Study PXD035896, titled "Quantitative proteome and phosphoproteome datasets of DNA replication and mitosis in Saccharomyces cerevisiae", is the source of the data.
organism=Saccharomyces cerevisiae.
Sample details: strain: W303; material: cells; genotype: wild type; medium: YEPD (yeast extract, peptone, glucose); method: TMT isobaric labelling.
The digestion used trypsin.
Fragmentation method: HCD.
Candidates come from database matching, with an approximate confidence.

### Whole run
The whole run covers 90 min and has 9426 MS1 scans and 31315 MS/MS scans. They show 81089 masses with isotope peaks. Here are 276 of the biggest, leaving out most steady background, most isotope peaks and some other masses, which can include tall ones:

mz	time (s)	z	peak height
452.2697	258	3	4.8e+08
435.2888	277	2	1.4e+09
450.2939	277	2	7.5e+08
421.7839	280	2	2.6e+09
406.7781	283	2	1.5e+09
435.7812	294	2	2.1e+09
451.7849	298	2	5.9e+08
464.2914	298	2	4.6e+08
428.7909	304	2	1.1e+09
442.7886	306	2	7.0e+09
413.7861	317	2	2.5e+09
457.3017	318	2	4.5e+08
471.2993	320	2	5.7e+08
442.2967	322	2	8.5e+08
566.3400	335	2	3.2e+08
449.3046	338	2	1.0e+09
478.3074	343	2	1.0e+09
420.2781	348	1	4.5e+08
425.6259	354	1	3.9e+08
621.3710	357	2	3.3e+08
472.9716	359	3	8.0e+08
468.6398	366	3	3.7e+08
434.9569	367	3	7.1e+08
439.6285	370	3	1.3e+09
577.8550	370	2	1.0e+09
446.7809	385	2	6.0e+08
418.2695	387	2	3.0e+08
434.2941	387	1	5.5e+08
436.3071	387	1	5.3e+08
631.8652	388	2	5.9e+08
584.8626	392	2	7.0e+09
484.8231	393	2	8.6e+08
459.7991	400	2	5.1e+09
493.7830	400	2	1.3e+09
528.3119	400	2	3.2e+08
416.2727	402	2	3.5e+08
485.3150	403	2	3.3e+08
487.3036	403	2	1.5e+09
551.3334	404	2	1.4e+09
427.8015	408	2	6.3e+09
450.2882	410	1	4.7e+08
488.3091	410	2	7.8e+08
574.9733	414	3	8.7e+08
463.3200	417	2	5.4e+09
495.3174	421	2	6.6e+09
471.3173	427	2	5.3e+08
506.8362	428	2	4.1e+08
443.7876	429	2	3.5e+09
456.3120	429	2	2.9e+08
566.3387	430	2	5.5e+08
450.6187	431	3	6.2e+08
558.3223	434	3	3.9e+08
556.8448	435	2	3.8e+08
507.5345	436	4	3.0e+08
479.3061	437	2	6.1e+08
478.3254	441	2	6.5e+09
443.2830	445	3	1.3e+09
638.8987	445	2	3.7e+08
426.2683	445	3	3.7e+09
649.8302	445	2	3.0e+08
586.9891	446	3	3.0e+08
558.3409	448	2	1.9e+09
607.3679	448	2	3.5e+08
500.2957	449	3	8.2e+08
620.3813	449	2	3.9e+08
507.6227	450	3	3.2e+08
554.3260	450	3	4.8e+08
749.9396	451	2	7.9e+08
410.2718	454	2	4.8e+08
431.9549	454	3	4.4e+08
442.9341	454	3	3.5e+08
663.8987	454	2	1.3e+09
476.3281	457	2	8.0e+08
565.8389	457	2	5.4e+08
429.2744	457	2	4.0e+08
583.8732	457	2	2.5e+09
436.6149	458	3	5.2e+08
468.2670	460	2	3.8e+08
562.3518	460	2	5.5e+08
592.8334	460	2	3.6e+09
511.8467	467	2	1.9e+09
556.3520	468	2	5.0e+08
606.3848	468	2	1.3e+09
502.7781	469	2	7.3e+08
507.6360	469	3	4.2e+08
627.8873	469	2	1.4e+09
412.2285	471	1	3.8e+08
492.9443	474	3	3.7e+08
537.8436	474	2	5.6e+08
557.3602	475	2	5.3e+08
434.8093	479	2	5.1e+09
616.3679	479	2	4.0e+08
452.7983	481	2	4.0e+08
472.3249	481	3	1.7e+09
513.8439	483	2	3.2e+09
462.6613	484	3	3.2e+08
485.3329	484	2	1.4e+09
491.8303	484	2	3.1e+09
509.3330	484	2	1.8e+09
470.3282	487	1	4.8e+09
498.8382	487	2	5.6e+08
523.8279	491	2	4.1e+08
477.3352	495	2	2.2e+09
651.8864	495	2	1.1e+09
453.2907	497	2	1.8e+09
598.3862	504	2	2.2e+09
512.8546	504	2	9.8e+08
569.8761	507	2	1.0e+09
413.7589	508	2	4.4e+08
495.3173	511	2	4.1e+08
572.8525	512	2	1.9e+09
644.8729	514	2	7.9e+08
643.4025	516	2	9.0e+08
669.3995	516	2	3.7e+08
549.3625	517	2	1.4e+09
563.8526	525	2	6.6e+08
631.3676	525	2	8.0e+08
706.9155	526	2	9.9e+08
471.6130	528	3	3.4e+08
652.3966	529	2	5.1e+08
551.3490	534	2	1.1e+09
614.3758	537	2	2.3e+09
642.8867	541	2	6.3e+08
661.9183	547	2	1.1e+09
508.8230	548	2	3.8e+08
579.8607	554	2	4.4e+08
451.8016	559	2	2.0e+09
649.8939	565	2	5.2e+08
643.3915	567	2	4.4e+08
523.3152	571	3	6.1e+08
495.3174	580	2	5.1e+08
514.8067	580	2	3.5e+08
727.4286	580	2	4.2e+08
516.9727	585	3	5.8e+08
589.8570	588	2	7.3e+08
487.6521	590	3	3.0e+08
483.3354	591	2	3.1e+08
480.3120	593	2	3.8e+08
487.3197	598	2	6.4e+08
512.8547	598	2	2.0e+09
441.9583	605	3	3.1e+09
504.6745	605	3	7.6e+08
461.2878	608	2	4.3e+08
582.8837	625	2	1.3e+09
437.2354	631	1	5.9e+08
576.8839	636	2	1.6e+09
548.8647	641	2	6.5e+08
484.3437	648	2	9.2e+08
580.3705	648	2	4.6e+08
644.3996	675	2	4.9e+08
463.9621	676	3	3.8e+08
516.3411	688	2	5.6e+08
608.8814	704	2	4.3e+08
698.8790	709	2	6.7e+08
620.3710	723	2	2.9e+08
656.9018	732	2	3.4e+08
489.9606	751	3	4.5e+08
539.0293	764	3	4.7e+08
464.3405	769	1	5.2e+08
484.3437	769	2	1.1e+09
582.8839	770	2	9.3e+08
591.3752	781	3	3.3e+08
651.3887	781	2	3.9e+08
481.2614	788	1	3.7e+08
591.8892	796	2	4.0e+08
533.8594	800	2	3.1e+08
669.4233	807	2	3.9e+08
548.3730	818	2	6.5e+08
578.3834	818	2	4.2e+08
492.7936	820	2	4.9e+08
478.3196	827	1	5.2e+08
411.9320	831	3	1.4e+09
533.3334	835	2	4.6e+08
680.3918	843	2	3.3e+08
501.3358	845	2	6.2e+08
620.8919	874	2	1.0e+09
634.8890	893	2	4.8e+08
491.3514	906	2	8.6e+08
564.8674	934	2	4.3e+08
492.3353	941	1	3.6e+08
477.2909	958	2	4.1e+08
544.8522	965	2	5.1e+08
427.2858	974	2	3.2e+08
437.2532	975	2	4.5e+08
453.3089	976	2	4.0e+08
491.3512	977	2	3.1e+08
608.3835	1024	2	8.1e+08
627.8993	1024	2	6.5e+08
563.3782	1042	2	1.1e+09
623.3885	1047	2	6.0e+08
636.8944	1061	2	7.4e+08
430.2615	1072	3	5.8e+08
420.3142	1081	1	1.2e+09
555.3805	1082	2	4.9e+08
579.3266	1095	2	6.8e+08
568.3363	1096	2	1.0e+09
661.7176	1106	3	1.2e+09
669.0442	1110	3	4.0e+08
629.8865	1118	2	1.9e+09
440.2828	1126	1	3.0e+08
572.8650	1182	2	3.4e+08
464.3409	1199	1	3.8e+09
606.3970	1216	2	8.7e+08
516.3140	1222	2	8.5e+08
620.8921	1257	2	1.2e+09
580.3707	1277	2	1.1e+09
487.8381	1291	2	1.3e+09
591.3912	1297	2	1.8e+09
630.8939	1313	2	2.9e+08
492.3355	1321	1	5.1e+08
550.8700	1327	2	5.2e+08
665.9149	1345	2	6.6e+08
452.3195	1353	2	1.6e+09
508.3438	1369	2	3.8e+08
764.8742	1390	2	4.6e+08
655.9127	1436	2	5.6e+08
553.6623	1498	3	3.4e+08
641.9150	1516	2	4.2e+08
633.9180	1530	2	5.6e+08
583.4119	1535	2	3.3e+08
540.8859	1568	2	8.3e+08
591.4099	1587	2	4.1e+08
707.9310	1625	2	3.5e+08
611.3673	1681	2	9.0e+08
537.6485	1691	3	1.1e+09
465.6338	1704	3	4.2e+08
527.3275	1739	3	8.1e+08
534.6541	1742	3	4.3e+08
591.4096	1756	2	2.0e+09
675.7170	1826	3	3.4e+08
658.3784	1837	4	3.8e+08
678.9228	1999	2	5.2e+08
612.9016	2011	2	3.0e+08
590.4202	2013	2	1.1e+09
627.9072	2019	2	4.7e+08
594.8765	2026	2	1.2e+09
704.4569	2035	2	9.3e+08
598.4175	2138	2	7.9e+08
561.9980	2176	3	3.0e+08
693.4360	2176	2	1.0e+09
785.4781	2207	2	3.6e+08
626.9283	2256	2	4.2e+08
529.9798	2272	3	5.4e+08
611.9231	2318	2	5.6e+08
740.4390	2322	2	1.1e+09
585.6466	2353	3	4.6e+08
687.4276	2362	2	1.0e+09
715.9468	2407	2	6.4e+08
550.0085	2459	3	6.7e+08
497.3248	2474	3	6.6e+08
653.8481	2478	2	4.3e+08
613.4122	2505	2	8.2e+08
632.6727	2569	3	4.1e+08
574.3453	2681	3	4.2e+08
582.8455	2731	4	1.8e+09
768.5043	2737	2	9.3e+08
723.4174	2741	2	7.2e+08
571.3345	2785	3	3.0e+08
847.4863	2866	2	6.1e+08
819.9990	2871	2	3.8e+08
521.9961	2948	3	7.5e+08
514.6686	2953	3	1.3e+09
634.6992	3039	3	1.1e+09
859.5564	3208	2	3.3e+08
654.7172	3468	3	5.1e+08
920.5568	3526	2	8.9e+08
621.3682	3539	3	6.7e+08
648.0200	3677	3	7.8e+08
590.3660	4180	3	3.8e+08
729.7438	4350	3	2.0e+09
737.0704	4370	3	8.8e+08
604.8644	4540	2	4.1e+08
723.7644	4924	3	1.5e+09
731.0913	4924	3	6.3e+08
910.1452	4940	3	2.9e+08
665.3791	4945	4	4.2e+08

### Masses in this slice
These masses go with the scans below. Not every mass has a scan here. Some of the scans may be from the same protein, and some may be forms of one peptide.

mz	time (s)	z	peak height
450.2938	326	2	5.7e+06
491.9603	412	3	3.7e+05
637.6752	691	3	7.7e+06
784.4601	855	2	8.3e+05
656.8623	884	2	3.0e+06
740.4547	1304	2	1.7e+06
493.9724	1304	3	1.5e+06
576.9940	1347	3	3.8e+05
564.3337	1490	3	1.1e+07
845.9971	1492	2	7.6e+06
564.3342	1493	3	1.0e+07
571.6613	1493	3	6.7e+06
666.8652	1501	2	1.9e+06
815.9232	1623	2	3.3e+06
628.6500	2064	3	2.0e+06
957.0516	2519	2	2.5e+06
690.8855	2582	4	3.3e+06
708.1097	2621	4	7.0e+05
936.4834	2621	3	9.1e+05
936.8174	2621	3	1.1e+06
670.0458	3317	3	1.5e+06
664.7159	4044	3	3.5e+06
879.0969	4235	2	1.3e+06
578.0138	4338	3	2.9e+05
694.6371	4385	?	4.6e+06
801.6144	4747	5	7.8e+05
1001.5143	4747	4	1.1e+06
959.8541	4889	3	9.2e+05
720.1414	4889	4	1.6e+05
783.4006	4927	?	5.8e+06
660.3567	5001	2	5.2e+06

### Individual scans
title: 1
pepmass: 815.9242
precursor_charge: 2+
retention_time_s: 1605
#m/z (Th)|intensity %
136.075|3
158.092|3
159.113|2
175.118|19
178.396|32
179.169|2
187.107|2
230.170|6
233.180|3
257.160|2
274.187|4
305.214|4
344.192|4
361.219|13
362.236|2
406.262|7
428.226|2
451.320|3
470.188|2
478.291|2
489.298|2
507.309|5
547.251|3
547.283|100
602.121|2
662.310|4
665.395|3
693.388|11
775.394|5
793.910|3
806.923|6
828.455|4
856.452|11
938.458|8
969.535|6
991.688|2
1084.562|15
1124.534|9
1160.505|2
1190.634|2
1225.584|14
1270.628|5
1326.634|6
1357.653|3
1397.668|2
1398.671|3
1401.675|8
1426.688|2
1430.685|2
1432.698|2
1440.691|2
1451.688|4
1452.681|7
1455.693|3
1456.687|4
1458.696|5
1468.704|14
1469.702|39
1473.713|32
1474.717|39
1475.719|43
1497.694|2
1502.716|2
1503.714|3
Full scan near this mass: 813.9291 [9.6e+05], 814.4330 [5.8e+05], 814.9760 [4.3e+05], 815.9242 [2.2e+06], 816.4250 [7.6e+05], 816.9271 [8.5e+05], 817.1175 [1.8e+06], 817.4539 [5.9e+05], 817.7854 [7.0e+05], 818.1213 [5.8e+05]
Interpreted peaks:
y_1	175.118
y_2	274.187
y_3	361.219
y_5	547.283
y_6	662.310
y_7	775.394
y_8	938.458
y_9	1124.534
y_10	1225.584
b_1	406.262
b_2	507.309
b_3	693.388
b_4	856.452
b_5	969.535
b_6	1084.562
b_8	1270.628
b_9	1357.653
y_1-NH3	158.092
y_2-NH3	257.160
y_3-NH3	344.192
b_2-H2O	489.298
a_3	665.395
a_4	828.455
parent-H2O++	806.923
int. SV-CO	159.113
int. SV	187.107
immonium Y	136.075
tag ion	305.214
Ranked matches:
1) (tmtpro)-TTWYLDGESVR (prob. 99%)
Protein: Congo red hypersensitive protein 1 (CRH1, P53301)

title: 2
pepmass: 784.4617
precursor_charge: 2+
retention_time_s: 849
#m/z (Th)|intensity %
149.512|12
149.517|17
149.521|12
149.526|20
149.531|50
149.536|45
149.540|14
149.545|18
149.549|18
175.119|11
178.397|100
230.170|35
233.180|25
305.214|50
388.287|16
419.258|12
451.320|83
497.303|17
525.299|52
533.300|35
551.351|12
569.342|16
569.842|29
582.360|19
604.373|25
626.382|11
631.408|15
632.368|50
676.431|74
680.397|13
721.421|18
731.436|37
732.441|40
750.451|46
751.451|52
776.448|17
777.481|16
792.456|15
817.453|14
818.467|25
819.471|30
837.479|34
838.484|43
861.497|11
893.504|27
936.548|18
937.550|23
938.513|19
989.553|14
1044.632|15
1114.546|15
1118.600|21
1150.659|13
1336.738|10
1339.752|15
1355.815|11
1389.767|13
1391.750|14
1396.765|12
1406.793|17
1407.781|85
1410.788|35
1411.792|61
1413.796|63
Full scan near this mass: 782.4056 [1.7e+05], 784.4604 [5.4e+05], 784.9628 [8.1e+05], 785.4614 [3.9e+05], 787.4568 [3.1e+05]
Interpreted peaks:
y_1	451.320
y_2	582.360
y_4	750.451
y_5	837.479
y_6	936.548
b_1	419.258
b_2	533.300
b_3	632.368
b_4	731.436
b_5	818.467
y_4-H2O	732.441
y_5-H2O	819.471
a_3	604.373
tag ion	305.214
Ranked matches:
1) (tmtpro)-NNVVSPAMK(tmtpro) (prob. 99%)
Protein: Protein HBT1 (HBT1, Q07653)
Probable second peptide in the scan: (tmtpro)-GYPVATPQK(tmtpro) (2+, m/z 784.97): b_2 525.299, y_3 676.431, b_4 721.421, y_4 777.481, b_5 792.456, b_6 893.504, y_7 1044.632

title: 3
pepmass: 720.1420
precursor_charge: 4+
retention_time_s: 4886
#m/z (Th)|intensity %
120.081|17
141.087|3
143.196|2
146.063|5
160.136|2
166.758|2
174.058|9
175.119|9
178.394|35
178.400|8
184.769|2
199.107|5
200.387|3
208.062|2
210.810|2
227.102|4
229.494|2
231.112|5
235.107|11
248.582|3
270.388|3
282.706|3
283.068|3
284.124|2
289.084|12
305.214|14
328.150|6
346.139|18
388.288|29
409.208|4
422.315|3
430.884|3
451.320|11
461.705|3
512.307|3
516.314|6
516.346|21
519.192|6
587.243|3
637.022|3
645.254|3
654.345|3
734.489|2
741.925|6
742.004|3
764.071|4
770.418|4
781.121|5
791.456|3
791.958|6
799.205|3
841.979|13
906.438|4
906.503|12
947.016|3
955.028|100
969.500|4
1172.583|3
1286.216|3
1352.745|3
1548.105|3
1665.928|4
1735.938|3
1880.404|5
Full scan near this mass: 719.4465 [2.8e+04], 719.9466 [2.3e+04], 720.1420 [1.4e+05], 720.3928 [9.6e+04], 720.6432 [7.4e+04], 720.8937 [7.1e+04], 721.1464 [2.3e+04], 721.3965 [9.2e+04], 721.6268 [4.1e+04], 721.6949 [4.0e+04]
Interpreted peaks:
y_1	175.119
y_4	516.314
y_12++	741.925
y_13++	791.456
y_14++	841.979
y_15++	906.503
y_16++	955.028
y_16+++	637.022
y_17+++	781.121
y_20++	1352.745
b_1	174.058
b_2	289.084
b_5	969.500
y_6-NH3	770.418
y_14-NH3	1665.928
b_4-H2O	519.192
a_1	146.063
int. PE-CO	199.107
int. PE	227.102
int. PET	328.150
int. PETVLN	654.345
immonium F	120.081
tag ion	305.214
Ranked matches:
1) (ac)-MDFTK(tmtpro)PETVLNLQNIRDELVR (prob. 99%)
Protein: Chorismate mutase (ARO7, P32178)

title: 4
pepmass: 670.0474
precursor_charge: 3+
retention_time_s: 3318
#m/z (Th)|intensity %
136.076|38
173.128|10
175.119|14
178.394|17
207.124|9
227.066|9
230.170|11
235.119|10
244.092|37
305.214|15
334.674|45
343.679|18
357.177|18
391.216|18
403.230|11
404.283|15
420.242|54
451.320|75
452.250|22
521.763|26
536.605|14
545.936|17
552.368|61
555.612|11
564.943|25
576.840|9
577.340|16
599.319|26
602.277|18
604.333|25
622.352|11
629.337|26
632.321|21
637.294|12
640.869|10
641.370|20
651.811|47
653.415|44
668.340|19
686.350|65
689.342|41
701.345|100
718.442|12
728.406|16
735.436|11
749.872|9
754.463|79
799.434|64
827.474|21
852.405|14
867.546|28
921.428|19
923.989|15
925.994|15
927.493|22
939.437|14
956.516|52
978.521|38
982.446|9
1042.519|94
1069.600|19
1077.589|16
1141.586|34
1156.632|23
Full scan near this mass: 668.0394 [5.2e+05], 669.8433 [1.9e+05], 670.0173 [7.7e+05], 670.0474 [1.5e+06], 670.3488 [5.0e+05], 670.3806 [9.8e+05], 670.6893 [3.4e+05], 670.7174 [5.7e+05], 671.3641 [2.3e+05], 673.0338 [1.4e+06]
Interpreted peaks:
y_1	451.320
y_2	552.368
y_3	653.415
y_4	754.463
y_5	867.546
b_1	452.250
b_2	599.319
b_3	686.350
b_4	799.434
b_5	927.493
b_6	1042.519
b_7	1141.586
b_3-CH4SO	622.352
b_3-H2O	668.340
b_4-CH4SO	735.436
b_6-CH4SO	978.521
b_7-CH4SO	1077.589
int. LQD	357.177
tag ion	305.214
Ranked matches:
1) (tmtpro)-M(ox)FSLQDVITTTK(tmtpro) (prob. 99%)
Protein: Ergosterol biosynthetic protein 28 (ERG28, P40030)

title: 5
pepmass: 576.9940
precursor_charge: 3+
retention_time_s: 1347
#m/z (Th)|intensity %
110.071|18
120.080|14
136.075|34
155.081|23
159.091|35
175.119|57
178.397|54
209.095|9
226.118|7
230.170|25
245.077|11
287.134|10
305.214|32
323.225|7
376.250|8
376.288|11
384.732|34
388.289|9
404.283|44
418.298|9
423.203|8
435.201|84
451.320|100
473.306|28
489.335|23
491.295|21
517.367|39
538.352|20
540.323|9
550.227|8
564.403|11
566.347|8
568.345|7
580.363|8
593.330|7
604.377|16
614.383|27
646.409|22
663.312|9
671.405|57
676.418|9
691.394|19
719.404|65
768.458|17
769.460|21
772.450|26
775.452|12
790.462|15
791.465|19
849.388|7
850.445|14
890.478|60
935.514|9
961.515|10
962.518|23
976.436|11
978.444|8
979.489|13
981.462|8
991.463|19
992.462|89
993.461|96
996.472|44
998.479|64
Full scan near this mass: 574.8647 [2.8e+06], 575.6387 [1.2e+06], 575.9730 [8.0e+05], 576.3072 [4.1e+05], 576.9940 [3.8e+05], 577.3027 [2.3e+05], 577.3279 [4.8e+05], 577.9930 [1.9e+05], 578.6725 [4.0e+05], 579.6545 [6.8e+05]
Interpreted peaks:
y_1	451.320
y_2	614.383
y_3	671.405
y_4	768.458
y_4++	384.732
b_1	404.283
b_2	517.367
b_3	646.409
b_4	775.452
b_5	890.478
b_6	961.515
a_1	376.288
int. APG	226.118
immonium Y	136.075
tag ion	305.214
Ranked matches:
1) (tmtpro)-VLEEDAPGYK(tmtpro) (prob. 99%)
Protein: Protein HBT1 (HBT1, Q07653)

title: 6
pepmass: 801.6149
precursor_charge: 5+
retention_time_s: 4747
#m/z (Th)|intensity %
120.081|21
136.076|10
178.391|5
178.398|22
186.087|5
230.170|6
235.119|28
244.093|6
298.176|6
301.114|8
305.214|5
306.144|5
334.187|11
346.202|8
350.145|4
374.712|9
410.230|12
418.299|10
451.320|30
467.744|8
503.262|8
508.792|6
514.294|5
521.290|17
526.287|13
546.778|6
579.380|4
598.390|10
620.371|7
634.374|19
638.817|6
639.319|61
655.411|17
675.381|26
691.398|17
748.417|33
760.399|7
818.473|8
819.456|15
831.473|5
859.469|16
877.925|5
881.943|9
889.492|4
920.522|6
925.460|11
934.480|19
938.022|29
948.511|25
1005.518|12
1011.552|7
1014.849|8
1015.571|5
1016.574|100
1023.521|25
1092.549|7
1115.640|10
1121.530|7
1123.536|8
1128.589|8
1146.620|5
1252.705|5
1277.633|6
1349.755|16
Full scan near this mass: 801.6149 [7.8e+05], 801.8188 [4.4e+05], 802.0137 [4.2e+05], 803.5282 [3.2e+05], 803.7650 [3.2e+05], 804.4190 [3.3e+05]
Interpreted peaks:
y_1	451.320
y_2	598.390
y_3	655.411
y_4	818.473
y_6	1016.574
y_6++	508.792
y_7	1115.640
y_8	1252.705
y_9	1349.755
y_9++	675.381
y_13++	889.492
y_14++	938.022
y_15++	1011.552
y_18++	1146.620
b_2	521.290
b_3	634.374
b_4	691.398
b_5	748.417
b_6	819.456
b_7	934.480
b_8	1005.518
b_9	1092.549
b_11	1277.633
int. NA	186.087
int. PH	235.119
int. GAD	244.093
int. PSL	298.176
int. GGAD	301.114
int. AYA	306.144
int. PHV	334.187
int. DPH	350.145
int. PSLID	526.287
immonium F	120.081
immonium Y	136.076
tag ion	305.214
Ranked matches:
1) (tmtpro)-TDLGGADASNAYAAEVGNFPSLIDPHVPTYGFK(tmtpro) at M+1 (prob. 99%)
Protein: Protein HBT1 (HBT1, Q07653)

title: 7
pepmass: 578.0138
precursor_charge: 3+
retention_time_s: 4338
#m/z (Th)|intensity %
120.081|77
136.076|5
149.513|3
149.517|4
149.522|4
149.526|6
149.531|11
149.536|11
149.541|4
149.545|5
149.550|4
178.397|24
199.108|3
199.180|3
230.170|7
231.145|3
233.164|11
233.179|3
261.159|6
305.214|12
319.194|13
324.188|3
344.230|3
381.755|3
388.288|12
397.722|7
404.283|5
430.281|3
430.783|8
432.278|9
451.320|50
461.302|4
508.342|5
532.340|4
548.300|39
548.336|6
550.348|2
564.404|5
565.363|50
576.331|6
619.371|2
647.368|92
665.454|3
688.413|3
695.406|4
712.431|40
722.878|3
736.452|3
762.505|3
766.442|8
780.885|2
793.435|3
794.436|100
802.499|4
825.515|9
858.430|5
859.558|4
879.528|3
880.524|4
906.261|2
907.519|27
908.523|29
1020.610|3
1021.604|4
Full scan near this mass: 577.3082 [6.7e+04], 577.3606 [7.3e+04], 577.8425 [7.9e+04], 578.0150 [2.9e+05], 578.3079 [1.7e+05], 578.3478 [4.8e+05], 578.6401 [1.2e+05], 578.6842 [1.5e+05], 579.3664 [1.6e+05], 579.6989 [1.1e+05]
Interpreted peaks:
y_1	451.320
y_2	565.363
y_3	712.431
y_4	825.515
b_3	548.300
b_4	647.368
b_5	794.436
b_6	907.519
b_7	1020.610
y_2-NH3	548.336
y_3-NH3	695.406
a_4	619.371
a_5	766.442
a_6	879.528
int. FL-CO	233.164
int. FL	261.159
immonium F	120.081
tag ion	305.214
b_6 isotope	908.523
Ranked matches:
1) (tmtpro)-GADVFLLFNK(tmtpro) (prob. 99%)
Protein: Serine/threonine-protein phosphatase 2A activator 1 (RRD1, P40454)

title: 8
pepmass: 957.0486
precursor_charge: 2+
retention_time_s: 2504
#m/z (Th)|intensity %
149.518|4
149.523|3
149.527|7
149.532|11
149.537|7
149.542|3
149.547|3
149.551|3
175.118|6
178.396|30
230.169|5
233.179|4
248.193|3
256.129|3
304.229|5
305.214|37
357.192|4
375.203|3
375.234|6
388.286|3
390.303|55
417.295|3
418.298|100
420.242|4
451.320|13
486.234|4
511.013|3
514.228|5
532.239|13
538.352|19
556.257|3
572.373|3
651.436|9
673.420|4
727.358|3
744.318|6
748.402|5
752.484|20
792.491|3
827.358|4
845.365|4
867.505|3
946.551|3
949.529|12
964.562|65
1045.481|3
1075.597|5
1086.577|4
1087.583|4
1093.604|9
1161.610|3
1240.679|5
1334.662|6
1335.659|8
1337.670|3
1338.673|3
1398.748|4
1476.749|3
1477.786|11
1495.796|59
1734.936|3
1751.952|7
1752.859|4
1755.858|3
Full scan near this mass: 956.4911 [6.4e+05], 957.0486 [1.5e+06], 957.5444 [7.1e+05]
Interpreted peaks:
y_1	451.320
y_2	538.352
y_3	651.436
y_4	752.484
y_5	867.505
y_6	964.562
y_7	1093.604
y_8	1240.679
y_10	1398.748
y_11	1495.796
y_11++	748.402
b_1	418.298
b_3	572.373
b_4	673.420
b_6	949.529
b_8	1161.610
y_6-H2O	946.551
y_7-H2O	1075.597
y_11-H2O	1477.786
a_1	390.303
int. PGT	256.129
int. PGTFE	532.239
tag ion	305.214
Ranked matches:
1) (tmtpro)-IPGTFEPDTLSK(tmtpro) (prob. 99%)
Protein: Protein HBT1 (HBT1, Q07653)

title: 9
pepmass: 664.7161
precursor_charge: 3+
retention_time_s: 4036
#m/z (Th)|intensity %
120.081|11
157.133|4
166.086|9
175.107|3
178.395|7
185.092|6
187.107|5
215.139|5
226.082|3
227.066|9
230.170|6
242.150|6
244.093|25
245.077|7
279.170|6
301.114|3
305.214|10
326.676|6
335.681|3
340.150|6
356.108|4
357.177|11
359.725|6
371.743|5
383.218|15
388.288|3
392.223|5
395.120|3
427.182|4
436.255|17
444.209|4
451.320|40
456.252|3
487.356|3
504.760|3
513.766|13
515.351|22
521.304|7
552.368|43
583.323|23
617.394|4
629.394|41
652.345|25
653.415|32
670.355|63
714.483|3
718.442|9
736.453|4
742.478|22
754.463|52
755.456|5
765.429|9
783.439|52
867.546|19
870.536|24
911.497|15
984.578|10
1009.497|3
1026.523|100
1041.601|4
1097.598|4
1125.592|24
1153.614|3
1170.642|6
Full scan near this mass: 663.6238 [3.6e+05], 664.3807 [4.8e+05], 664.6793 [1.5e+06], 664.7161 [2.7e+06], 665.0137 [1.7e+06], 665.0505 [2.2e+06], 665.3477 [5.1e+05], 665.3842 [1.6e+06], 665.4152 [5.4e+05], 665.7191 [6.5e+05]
Against scan 4, this peptide measures about 15.99 Da lighter. Shared peaks include that scan's y_1, y_2, y_3, y_4 and y_5. Moved by the same mass: scan 4's b_1 to 436.255, b_2 to 583.323, b_3 to 670.355, b_4 to 783.439, b_5 to 911.497.
Interpreted peaks:
y_1	451.320
y_2	552.368
y_3	653.415
y_4	754.463
y_5	867.546
b_1	436.255
b_2	583.323
b_3	670.355
b_4	783.439
b_5	911.497
b_6	1026.523
b_7	1125.592
y_4-H2O	736.453
b_3-H2O	652.345
b_4-H2O	765.429
b_6-NH3	1009.497
a_7	1097.598
int. IT	215.139
int. LQ	242.150
int. QD	244.093
int. LQD	357.177
int. SLQD	444.209
immonium F	120.081
tag ion	305.214
Ranked matches:
1) (tmtpro)-MFSLQDVITTTK(tmtpro) (prob. 99%)
Protein: Ergosterol biosynthetic protein 28 (ERG28, P40030)

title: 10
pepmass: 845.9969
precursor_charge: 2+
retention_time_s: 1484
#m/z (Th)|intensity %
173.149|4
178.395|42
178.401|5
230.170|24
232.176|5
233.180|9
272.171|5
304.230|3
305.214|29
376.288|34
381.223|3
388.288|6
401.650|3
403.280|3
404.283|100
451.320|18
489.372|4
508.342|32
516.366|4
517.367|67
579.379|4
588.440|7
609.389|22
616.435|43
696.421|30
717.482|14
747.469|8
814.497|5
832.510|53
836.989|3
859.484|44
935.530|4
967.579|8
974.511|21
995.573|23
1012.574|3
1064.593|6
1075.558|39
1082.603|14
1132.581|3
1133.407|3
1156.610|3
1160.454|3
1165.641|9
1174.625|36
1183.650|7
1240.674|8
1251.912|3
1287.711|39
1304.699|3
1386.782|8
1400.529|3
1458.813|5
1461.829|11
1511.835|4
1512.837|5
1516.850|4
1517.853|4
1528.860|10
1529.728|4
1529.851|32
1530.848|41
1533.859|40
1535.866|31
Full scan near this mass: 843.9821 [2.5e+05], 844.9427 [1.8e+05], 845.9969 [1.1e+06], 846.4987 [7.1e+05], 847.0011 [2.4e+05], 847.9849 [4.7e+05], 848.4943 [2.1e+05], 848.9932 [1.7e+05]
Interpreted peaks:
y_1	451.320
y_2	508.342
y_3	609.389
y_4	696.421
y_5	859.484
y_6	974.511
y_7	1075.558
y_8	1174.625
y_9	1287.711
b_1	404.283
b_2	517.367
b_3	616.435
b_4	717.482
b_5	832.510
b_6	995.573
b_7	1082.603
b_8	1183.650
b_9	1240.674
y_8-H2O	1156.610
b_5-H2O	814.497
b_7-H2O	1064.593
b_8-H2O	1165.641
a_1	376.288
a_2	489.372
a_3	588.440
a_6	967.579
parent-H2O++	836.989
tag ion	305.214
Ranked matches:
1) (tmtpro)-VIVTDYSTGK(tmtpro) (prob. 99%)
Protein: Congo red hypersensitive protein 1 (CRH1, P53301)

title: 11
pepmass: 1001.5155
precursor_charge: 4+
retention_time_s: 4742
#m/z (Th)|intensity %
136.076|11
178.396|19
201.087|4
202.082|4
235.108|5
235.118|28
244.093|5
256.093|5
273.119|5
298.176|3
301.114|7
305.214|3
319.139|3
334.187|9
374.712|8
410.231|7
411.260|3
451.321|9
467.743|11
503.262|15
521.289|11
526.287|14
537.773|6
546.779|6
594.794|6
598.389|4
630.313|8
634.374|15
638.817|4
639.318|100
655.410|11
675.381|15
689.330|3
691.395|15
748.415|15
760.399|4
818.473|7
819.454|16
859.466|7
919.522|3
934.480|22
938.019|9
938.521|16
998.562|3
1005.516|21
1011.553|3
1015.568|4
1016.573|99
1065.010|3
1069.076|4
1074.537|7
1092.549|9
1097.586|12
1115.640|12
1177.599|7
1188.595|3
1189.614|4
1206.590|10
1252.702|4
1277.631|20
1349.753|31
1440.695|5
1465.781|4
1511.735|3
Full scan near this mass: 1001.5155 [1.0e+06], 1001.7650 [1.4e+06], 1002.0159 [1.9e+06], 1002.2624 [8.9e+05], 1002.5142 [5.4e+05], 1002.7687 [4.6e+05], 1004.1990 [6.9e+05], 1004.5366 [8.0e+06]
Interpreted peaks:
y_1	451.321
y_2	598.389
y_3	655.410
y_4	818.473
y_5	919.522
y_6	1016.573
y_7	1115.640
y_8	1252.702
y_9	1349.753
y_9++	675.381
y_14++	938.019
y_15++	1011.553
b_2	521.289
b_3	634.374
b_4	691.395
b_5	748.415
b_6	819.454
b_7	934.480
b_8	1005.516
b_9	1092.549
b_10	1206.590
b_11	1277.631
b_12	1440.695
b_13	1511.735
y_6-H2O	998.562
b_9-H2O	1074.537
int. AE	201.087
int. SN	202.082
int. AY	235.108
int. PH	235.118
int. GAD	244.093
int. ASN	273.119
int. PSL	298.176
int. GGAD	301.114
int. GNF	319.139
int. PHV	334.187
int. PSLI	411.260
int. PSLID	526.287
immonium Y	136.076
tag ion	305.214
y_14++ isotope	938.521
Ranked matches:
1) (tmtpro)-TDLGGADASNAYAAEVGNFPSLIDPHVPTYGFK(tmtpro) (prob. 99%)
Protein: Protein HBT1 (HBT1, Q07653)

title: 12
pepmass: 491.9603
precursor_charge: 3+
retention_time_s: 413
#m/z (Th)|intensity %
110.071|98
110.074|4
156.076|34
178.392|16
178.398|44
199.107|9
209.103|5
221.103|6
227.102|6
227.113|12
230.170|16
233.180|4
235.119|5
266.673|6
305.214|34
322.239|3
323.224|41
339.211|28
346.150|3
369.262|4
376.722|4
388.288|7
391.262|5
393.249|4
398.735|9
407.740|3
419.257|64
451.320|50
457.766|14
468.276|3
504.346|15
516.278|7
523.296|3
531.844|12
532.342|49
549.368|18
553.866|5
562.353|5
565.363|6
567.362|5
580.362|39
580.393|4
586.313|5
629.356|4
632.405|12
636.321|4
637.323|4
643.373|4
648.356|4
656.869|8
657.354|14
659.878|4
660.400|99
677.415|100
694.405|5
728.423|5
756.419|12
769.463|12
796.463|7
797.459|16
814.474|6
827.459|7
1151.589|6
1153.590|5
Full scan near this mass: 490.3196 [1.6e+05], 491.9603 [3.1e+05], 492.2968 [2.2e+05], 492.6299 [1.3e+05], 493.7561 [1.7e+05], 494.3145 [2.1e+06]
Interpreted peaks:
y_1	451.320
y_2	580.362
y_3	677.415
y_3++	339.211
y_4	814.474
y_4++	407.740
b_1	419.257
b_2	532.342
b_3	660.400
b_4	797.459
y_2-H2O	562.353
y_4-H2O	796.463
y_4-H2O++	398.735
b_3-NH3	643.373
a_1	391.262
a_2	504.346
a_3	632.405
a_4	769.463
int. PE-CO	199.107
int. PE	227.102
int. HP	235.119
immonium H	110.071
tag ion	305.214
Ranked matches:
1) (tmtpro)-NIQHPEK(tmtpro) (prob. 99%)
Protein: Protein HBT1 (HBT1, Q07653)

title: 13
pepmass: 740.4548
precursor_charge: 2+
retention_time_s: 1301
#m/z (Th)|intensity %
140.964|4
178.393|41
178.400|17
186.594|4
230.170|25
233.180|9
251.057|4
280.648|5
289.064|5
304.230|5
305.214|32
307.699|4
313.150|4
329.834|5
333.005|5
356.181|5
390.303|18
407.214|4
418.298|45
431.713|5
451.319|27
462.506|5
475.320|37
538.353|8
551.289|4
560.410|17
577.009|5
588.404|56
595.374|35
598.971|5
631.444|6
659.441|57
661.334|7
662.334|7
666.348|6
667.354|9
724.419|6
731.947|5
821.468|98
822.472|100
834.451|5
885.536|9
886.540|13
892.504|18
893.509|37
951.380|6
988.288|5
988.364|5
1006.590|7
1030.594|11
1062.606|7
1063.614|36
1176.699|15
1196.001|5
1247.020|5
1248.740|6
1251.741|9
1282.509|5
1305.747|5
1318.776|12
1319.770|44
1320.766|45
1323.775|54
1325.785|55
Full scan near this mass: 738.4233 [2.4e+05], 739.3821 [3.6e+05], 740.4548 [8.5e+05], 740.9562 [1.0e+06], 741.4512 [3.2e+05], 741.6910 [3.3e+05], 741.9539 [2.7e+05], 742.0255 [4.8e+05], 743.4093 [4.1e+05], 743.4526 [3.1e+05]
Interpreted peaks:
y_1	451.319
y_2	538.353
y_3	595.374
y_4	724.419
y_5	821.468
y_6	892.504
y_8	1062.606
b_1	418.298
b_2	475.320
b_3	588.404
b_4	659.441
b_6	885.536
a_1	390.303
a_3	560.410
a_4	631.444
parent-NH3++	731.947
tag ion	305.214
y_5 isotope	822.472
Ranked matches:
1) (tmtpro)-LGLAPEGSK(tmtpro) (prob. 99%)
Protein: Sterol 24-C-methyltransferase ERG6 (ERG6, P25087)

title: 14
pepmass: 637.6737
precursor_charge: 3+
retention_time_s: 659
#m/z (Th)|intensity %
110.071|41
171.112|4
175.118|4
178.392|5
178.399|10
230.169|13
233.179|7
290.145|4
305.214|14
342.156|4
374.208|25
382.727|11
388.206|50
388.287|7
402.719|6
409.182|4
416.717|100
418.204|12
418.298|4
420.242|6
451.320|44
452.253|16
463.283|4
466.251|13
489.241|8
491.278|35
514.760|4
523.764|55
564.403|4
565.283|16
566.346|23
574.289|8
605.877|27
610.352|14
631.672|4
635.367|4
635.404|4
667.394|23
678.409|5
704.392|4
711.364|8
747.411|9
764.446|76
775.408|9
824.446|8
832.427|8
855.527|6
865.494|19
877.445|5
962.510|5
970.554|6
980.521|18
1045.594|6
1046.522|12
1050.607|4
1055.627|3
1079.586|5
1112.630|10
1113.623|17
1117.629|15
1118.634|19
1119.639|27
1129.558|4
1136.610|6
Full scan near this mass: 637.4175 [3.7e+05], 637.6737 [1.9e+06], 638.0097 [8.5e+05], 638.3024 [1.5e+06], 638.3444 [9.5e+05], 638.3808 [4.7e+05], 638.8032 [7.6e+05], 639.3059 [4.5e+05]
Interpreted peaks:
y_1	451.320
y_2	566.346
y_3	667.394
y_4	764.446
y_4++	382.727
y_5	865.494
y_6	980.521
y_7	1079.586
y_8	1136.610
b_2	491.278
b_4	775.408
b_4++	388.206
b_5	832.427
b_5++	416.717
b_6++	466.251
b_7	1046.522
b_7++	523.764
b_8++	574.289
y_6-H2O	962.510
b_7-H2O++	514.760
b_8-H2O	1129.558
b_8-H2O++	565.283
a_2	463.283
a_3	610.352
a_4	747.411
parent-H2O+++	631.672
int. FHG	342.156
int. HGVD	409.182
immonium H	110.071
tag ion	305.214
Ranked matches:
1) (tmtpro)-GEFHGVDTPTDK(tmtpro) (prob. 99%)
Protein: Congo red hypersensitive protein 1 (CRH1, P53301)

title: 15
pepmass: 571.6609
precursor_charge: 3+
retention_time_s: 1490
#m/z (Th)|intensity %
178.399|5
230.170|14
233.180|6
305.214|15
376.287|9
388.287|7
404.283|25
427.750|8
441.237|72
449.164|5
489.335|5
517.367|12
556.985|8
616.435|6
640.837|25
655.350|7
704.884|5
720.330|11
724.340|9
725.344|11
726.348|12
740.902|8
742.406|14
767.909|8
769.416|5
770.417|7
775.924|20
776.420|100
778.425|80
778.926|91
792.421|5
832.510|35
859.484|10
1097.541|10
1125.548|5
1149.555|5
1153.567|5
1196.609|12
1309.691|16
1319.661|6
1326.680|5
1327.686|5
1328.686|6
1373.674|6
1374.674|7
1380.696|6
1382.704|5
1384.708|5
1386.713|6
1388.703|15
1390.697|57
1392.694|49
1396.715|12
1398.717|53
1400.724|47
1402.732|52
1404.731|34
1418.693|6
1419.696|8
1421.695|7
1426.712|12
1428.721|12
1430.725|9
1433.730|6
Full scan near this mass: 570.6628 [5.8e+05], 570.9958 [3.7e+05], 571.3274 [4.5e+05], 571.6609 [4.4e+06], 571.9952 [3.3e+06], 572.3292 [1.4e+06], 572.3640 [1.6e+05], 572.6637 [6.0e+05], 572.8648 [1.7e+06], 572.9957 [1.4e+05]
Interpreted peaks: none made
Ranked matches: unidentified

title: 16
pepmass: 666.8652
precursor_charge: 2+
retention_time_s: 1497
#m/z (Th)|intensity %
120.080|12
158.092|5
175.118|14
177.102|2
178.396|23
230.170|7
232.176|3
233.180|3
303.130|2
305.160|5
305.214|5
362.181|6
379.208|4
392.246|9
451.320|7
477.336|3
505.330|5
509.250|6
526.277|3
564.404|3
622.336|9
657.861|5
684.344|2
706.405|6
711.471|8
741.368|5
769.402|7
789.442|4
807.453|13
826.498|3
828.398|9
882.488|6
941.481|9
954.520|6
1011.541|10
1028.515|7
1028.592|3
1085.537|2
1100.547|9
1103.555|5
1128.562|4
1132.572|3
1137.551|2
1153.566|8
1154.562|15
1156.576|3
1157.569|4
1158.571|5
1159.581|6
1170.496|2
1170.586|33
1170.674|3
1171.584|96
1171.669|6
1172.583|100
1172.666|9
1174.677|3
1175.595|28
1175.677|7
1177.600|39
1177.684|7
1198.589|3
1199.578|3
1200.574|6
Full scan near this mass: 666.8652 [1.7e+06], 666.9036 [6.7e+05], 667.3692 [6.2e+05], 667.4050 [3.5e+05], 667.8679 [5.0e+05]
Interpreted peaks:
y_1	175.118
y_3	379.208
y_4	526.277
y_6	684.344
y_7	741.368
y_8	828.398
y_9	941.481
b_1	392.246
b_2	505.330
b_5	706.405
b_6	807.453
b_7	954.520
b_8	1011.541
y_1-NH3	158.092
y_2-NH3	305.160
y_3-NH3	362.181
y_4-NH3	509.250
b_6-H2O	789.442
a_2	477.336
parent-H2O++	657.861
int. SGGT	303.130
immonium F	120.080
tag ion	305.214
Ranked matches:
1) (tmtpro)-SISGGTFGFR (prob. 99%)
Protein: Protein HBT1 (HBT1, Q07653)

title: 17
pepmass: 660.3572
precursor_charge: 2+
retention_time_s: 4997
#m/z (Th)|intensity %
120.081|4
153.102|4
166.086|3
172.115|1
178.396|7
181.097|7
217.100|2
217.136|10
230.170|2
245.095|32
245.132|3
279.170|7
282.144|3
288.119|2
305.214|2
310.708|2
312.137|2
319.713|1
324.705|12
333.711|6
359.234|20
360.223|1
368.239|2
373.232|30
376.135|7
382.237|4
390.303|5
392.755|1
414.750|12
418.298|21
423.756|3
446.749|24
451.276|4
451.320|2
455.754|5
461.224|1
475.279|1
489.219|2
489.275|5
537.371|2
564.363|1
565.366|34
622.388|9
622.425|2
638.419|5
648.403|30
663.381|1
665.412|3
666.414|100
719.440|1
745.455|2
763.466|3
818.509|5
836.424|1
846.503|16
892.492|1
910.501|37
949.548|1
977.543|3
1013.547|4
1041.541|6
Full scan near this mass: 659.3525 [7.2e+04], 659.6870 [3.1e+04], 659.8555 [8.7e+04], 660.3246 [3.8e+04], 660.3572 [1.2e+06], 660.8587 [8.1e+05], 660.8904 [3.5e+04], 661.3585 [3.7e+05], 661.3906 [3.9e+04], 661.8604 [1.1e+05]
Interpreted peaks:
y_1	166.086
y_2	279.170
b_1	418.298
b_2	565.366
b_3	666.414
b_4	763.466
b_5	910.501
b_6	1041.541
b_3-H2O	648.403
b_4-H2O	745.455
b_5-CH4SO	846.503
b_5-H2O	892.492
b_6-CH4SO	977.543
a_1	390.303
a_2	537.371
a_3	638.419
a_6	1013.547
int. PM(ox)-CO	217.100
int. ML-CO	217.136
int. PM(ox)	245.095
int. ML	245.132
int. PM(ox)M	376.135
int. PM(ox)ML	489.219
immonium F	120.081
tag ion	305.214
Ranked matches:
1) (tmtpro)-LFTPM(ox)MLF (prob. 99%)
Protein: Sterol 24-C-methyltransferase ERG6 (ERG6, P25087)

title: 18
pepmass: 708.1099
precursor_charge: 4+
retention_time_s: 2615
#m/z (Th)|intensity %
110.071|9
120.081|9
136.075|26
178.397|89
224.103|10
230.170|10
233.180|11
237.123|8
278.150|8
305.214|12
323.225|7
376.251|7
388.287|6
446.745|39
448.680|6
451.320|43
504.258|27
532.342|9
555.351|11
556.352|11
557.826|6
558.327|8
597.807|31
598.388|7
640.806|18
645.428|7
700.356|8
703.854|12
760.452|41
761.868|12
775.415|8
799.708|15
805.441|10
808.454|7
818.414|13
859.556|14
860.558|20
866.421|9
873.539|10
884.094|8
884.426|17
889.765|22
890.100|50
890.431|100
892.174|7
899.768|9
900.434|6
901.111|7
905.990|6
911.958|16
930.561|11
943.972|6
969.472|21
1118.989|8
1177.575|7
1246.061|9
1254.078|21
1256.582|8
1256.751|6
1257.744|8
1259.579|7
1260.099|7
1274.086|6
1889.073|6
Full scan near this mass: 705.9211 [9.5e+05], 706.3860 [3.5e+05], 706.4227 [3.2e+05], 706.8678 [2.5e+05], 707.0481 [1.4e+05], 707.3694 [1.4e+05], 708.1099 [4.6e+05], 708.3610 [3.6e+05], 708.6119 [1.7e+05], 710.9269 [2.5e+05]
Interpreted peaks: none made
Ranked matches: no peptide assigned

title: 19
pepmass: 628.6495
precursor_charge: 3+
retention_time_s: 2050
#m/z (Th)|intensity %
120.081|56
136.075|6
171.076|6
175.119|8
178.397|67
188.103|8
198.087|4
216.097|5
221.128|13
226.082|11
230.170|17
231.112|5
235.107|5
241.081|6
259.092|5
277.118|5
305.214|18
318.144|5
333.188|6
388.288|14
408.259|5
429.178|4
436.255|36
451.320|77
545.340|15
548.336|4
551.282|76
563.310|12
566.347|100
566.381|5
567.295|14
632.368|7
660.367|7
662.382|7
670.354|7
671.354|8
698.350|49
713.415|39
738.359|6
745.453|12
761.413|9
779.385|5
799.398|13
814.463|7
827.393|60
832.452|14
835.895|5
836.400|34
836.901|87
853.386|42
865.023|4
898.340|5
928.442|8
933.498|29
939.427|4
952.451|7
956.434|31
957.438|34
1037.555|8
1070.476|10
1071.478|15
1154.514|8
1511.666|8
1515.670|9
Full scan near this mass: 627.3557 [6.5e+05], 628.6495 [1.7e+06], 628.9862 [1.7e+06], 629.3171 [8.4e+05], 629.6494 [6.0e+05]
Interpreted peaks:
y_1	451.320
y_2	566.347
y_3	713.415
y_4	814.463
b_1	436.255
b_2	551.282
b_3	698.350
b_4	827.393
b_5	956.434
b_6	1070.476
y_2-H2O	548.336
a_1	408.259
a_3	670.354
a_4	799.398
a_5	928.442
int. NT-CO	188.103
int. NT-H2O	198.087
int. NT	216.097
int. EE-H2O	241.081
int. EE	259.092
int. FE	277.118
immonium F	120.081
tag ion	305.214
b_5 isotope	957.438
Ranked matches:
1) (tmtpro)-MDFEENTFDK(tmtpro) (prob. 99%)
Protein: Sterol 24-C-methyltransferase ERG6 (ERG6, P25087)

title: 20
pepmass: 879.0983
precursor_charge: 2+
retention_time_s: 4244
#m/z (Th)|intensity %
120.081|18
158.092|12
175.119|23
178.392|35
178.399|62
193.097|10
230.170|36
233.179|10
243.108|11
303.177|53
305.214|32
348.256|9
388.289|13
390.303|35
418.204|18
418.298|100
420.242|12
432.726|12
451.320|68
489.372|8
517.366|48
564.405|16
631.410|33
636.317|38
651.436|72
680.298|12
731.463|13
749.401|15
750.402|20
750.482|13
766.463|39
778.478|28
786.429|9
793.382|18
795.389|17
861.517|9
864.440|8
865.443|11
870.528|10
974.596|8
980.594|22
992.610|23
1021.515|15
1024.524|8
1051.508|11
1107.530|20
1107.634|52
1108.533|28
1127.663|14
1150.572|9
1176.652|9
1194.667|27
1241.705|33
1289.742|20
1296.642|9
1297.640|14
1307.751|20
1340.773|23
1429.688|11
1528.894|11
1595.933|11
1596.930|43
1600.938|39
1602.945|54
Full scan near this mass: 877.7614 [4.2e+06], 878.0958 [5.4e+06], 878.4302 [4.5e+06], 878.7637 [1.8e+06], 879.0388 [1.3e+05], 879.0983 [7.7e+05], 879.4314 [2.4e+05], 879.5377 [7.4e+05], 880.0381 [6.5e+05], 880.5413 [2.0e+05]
Interpreted peaks: none made
Ranked matches: unassigned

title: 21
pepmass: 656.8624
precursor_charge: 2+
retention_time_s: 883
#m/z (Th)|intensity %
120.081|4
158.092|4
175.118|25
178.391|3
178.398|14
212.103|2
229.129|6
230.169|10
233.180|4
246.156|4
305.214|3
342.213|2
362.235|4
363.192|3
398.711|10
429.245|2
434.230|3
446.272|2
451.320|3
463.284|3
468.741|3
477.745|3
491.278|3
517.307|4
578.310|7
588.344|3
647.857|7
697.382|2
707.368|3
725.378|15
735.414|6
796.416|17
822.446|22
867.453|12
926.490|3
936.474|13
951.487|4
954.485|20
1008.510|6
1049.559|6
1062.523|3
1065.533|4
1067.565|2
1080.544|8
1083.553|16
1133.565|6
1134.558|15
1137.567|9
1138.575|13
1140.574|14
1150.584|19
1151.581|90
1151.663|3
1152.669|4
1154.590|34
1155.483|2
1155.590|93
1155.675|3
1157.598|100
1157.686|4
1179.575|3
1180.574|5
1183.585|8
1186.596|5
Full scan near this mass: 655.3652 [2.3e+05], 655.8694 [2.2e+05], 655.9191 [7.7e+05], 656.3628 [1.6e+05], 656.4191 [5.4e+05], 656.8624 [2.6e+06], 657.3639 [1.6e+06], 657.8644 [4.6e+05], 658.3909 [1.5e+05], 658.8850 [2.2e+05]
Interpreted peaks:
y_1	175.118
y_2	246.156
y_4	446.272
y_5	517.307
y_6	588.344
y_7	735.414
y_8	822.446
y_9	951.487
b_1	362.235
b_2	491.278
b_3	578.310
b_4	725.378
b_5	796.416
b_6	867.453
b_7	954.485
b_8	1067.565
y_1-NH3	158.092
y_2-NH3	229.129
y_3-NH3	342.213
y_4-NH3	429.245
b_4-H2O	707.368
b_7-H2O	936.474
b_8-H2O	1049.559
a_2	463.284
a_4	697.382
a_7	926.490
parent-H2O++	647.857
immonium F	120.081
tag ion	305.214
Ranked matches:
1) (tmtpro)-GESFAASIAR (prob. 99%)
Protein: Sterol 24-C-methyltransferase ERG6 (ERG6, P25087)

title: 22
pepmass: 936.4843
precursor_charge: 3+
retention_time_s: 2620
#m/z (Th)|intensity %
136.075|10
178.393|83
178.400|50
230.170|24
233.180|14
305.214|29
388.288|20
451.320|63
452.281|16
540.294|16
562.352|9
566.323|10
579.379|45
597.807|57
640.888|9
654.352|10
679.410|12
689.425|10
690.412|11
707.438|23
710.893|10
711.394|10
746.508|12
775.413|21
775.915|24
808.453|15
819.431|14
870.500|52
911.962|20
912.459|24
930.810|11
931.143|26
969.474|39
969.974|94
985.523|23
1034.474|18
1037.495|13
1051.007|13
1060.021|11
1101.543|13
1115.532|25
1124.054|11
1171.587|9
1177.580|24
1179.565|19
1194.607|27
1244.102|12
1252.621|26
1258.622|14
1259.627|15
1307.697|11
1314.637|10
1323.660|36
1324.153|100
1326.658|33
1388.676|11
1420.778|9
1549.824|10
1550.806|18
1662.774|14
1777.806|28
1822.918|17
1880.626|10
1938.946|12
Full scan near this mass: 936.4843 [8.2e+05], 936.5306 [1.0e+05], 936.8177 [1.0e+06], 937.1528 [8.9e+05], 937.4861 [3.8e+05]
Interpreted peaks:
y_1	451.320
y_2	579.379
y_3	707.438
y_4	870.500
y_5	985.523
y_7	1171.587
y_8	1258.622
b_1	452.281
b_2	566.323
b_3	679.410
b_4	808.453
b_6++	540.294
b_7	1194.607
b_7++	597.807
b_8	1307.697
b_8++	654.352
b_9	1420.778
b_9++	710.893
b_10	1549.824
b_10++	775.413
b_13	1822.918
b_13++	911.962
b_14++	969.474
b_15++	1051.007
y_2-NH3	562.352
y_3-H2O	689.425
y_3-NH3	690.412
b_7-NH3	1177.580
parent-NH3+++	930.810
immonium Y	136.075
tag ion	305.214
b_9++ isotope	711.394
b_10++ isotope	775.915
b_13++ isotope	912.459
parent-NH3+++ isotope	931.143
y_8 isotope	1259.627
Ranked matches:
1) (tmtpro)-FNIERDDILESADDYQQK(tmtpro) (prob. 99%)
Protein: Protein HBT1 (HBT1, Q07653)

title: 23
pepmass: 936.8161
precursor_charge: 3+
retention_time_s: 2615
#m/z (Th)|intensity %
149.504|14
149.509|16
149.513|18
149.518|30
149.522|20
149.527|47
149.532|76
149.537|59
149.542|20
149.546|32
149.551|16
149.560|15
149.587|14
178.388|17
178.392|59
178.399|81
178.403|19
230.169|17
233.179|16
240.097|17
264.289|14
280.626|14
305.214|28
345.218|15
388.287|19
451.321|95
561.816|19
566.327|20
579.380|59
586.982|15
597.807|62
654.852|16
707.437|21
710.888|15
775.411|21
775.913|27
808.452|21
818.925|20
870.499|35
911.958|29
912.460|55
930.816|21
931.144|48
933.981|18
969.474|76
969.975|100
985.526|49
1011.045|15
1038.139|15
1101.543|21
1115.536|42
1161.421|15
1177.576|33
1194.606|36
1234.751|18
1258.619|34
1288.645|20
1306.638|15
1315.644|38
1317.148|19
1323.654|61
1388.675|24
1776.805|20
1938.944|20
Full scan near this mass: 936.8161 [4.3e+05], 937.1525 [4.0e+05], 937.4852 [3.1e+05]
Interpreted peaks:
y_1	451.321
y_2	579.380
y_3	707.437
y_4	870.499
y_5	985.526
y_8	1258.619
b_2	566.327
b_4	808.452
b_7	1194.606
b_7++	597.807
b_9++	710.888
b_10++	775.411
b_11++	818.925
b_13++	911.958
b_14++	969.474
b_7-NH3	1177.576
parent-NH3+++	930.816
tag ion	305.214
b_10++ isotope	775.913
b_13++ isotope	912.460
parent-NH3+++ isotope	931.144
b_14++ isotope	969.975
Ranked matches:
1) (tmtpro)-FNIERDDILESADDYQQK(tmtpro) at M+1 (prob. 99%)
Protein: Protein HBT1 (HBT1, Q07653)

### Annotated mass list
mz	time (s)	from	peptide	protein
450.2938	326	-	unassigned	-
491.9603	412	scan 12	(tmtpro)-NIQHPEK(tmtpro)	HBT1
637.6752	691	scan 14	(tmtpro)-GEFHGVDTPTDK(tmtpro)	CRH1
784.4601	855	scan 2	(tmtpro)-NNVVSPAMK(tmtpro)	HBT1
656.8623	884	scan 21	(tmtpro)-GESFAASIAR	ERG6
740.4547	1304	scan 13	(tmtpro)-LGLAPEGSK(tmtpro)	ERG6
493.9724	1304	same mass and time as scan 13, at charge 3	(tmtpro)-LGLAPEGSK(tmtpro)	ERG6
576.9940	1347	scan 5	(tmtpro)-VLEEDAPGYK(tmtpro)	HBT1
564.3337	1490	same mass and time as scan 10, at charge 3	(tmtpro)-VIVTDYSTGK(tmtpro)	CRH1
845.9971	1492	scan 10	(tmtpro)-VIVTDYSTGK(tmtpro)	CRH1
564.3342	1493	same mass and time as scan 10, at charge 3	(tmtpro)-VIVTDYSTGK(tmtpro)	CRH1
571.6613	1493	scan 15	unassigned	-
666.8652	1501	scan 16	(tmtpro)-SISGGTFGFR	HBT1
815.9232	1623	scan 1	(tmtpro)-TTWYLDGESVR	CRH1
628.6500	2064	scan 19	(tmtpro)-MDFEENTFDK(tmtpro)	ERG6
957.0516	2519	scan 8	(tmtpro)-IPGTFEPDTLSK(tmtpro)	HBT1
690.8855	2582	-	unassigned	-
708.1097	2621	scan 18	unassigned	-
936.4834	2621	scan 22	(tmtpro)-FNIERDDILESADDYQQK(tmtpro)	HBT1
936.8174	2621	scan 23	(tmtpro)-FNIERDDILESADDYQQK(tmtpro) at M+1	HBT1
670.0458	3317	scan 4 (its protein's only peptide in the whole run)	(tmtpro)-M(ox)FSLQDVITTTK(tmtpro)	ERG28 (rests on one peptide)
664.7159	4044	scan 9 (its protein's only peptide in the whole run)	(tmtpro)-MFSLQDVITTTK(tmtpro)	ERG28 (rests on one peptide)
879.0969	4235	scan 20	unassigned	-
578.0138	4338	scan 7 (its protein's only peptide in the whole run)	(tmtpro)-GADVFLLFNK(tmtpro)	RRD1 (rests on one peptide)
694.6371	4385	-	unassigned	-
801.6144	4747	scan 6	(tmtpro)-TDLGGADASNAYAAEVGNFPSLIDPHVPTYGFK(tmtpro) at M+1	HBT1
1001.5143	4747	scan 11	(tmtpro)-TDLGGADASNAYAAEVGNFPSLIDPHVPTYGFK(tmtpro)	HBT1
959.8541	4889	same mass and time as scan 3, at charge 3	(ac)-MDFTK(tmtpro)PETVLNLQNIRDELVR	ARO7
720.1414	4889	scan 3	(ac)-MDFTK(tmtpro)PETVLNLQNIRDELVR	ARO7
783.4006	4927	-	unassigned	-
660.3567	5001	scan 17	(tmtpro)-LFTPM(ox)MLF	ERG6

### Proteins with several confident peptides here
- Scans 1, 10 and 14: 3 peptides of Congo red hypersensitive protein 1 (CRH1, P53301). These scans cover residues 163-174, 187-197 and 252-261 of its 507 residues.
- Scans 2, 5, 6, 8, 11, 12, 16, 22 and 23: 7 peptides of Protein HBT1 (HBT1, Q07653). These scans cover residues 434-440, 456-473, 579-587, 649-660, 869-878, 889-921 and 1034-1043 of its 1046 residues.
- Scans 13, 17, 19 and 21: 4 peptides of Sterol 24-C-methyltransferase ERG6 (ERG6, P25087). These scans cover residues 97-106, 181-190, 327-335 and 356-363 of its 383 residues.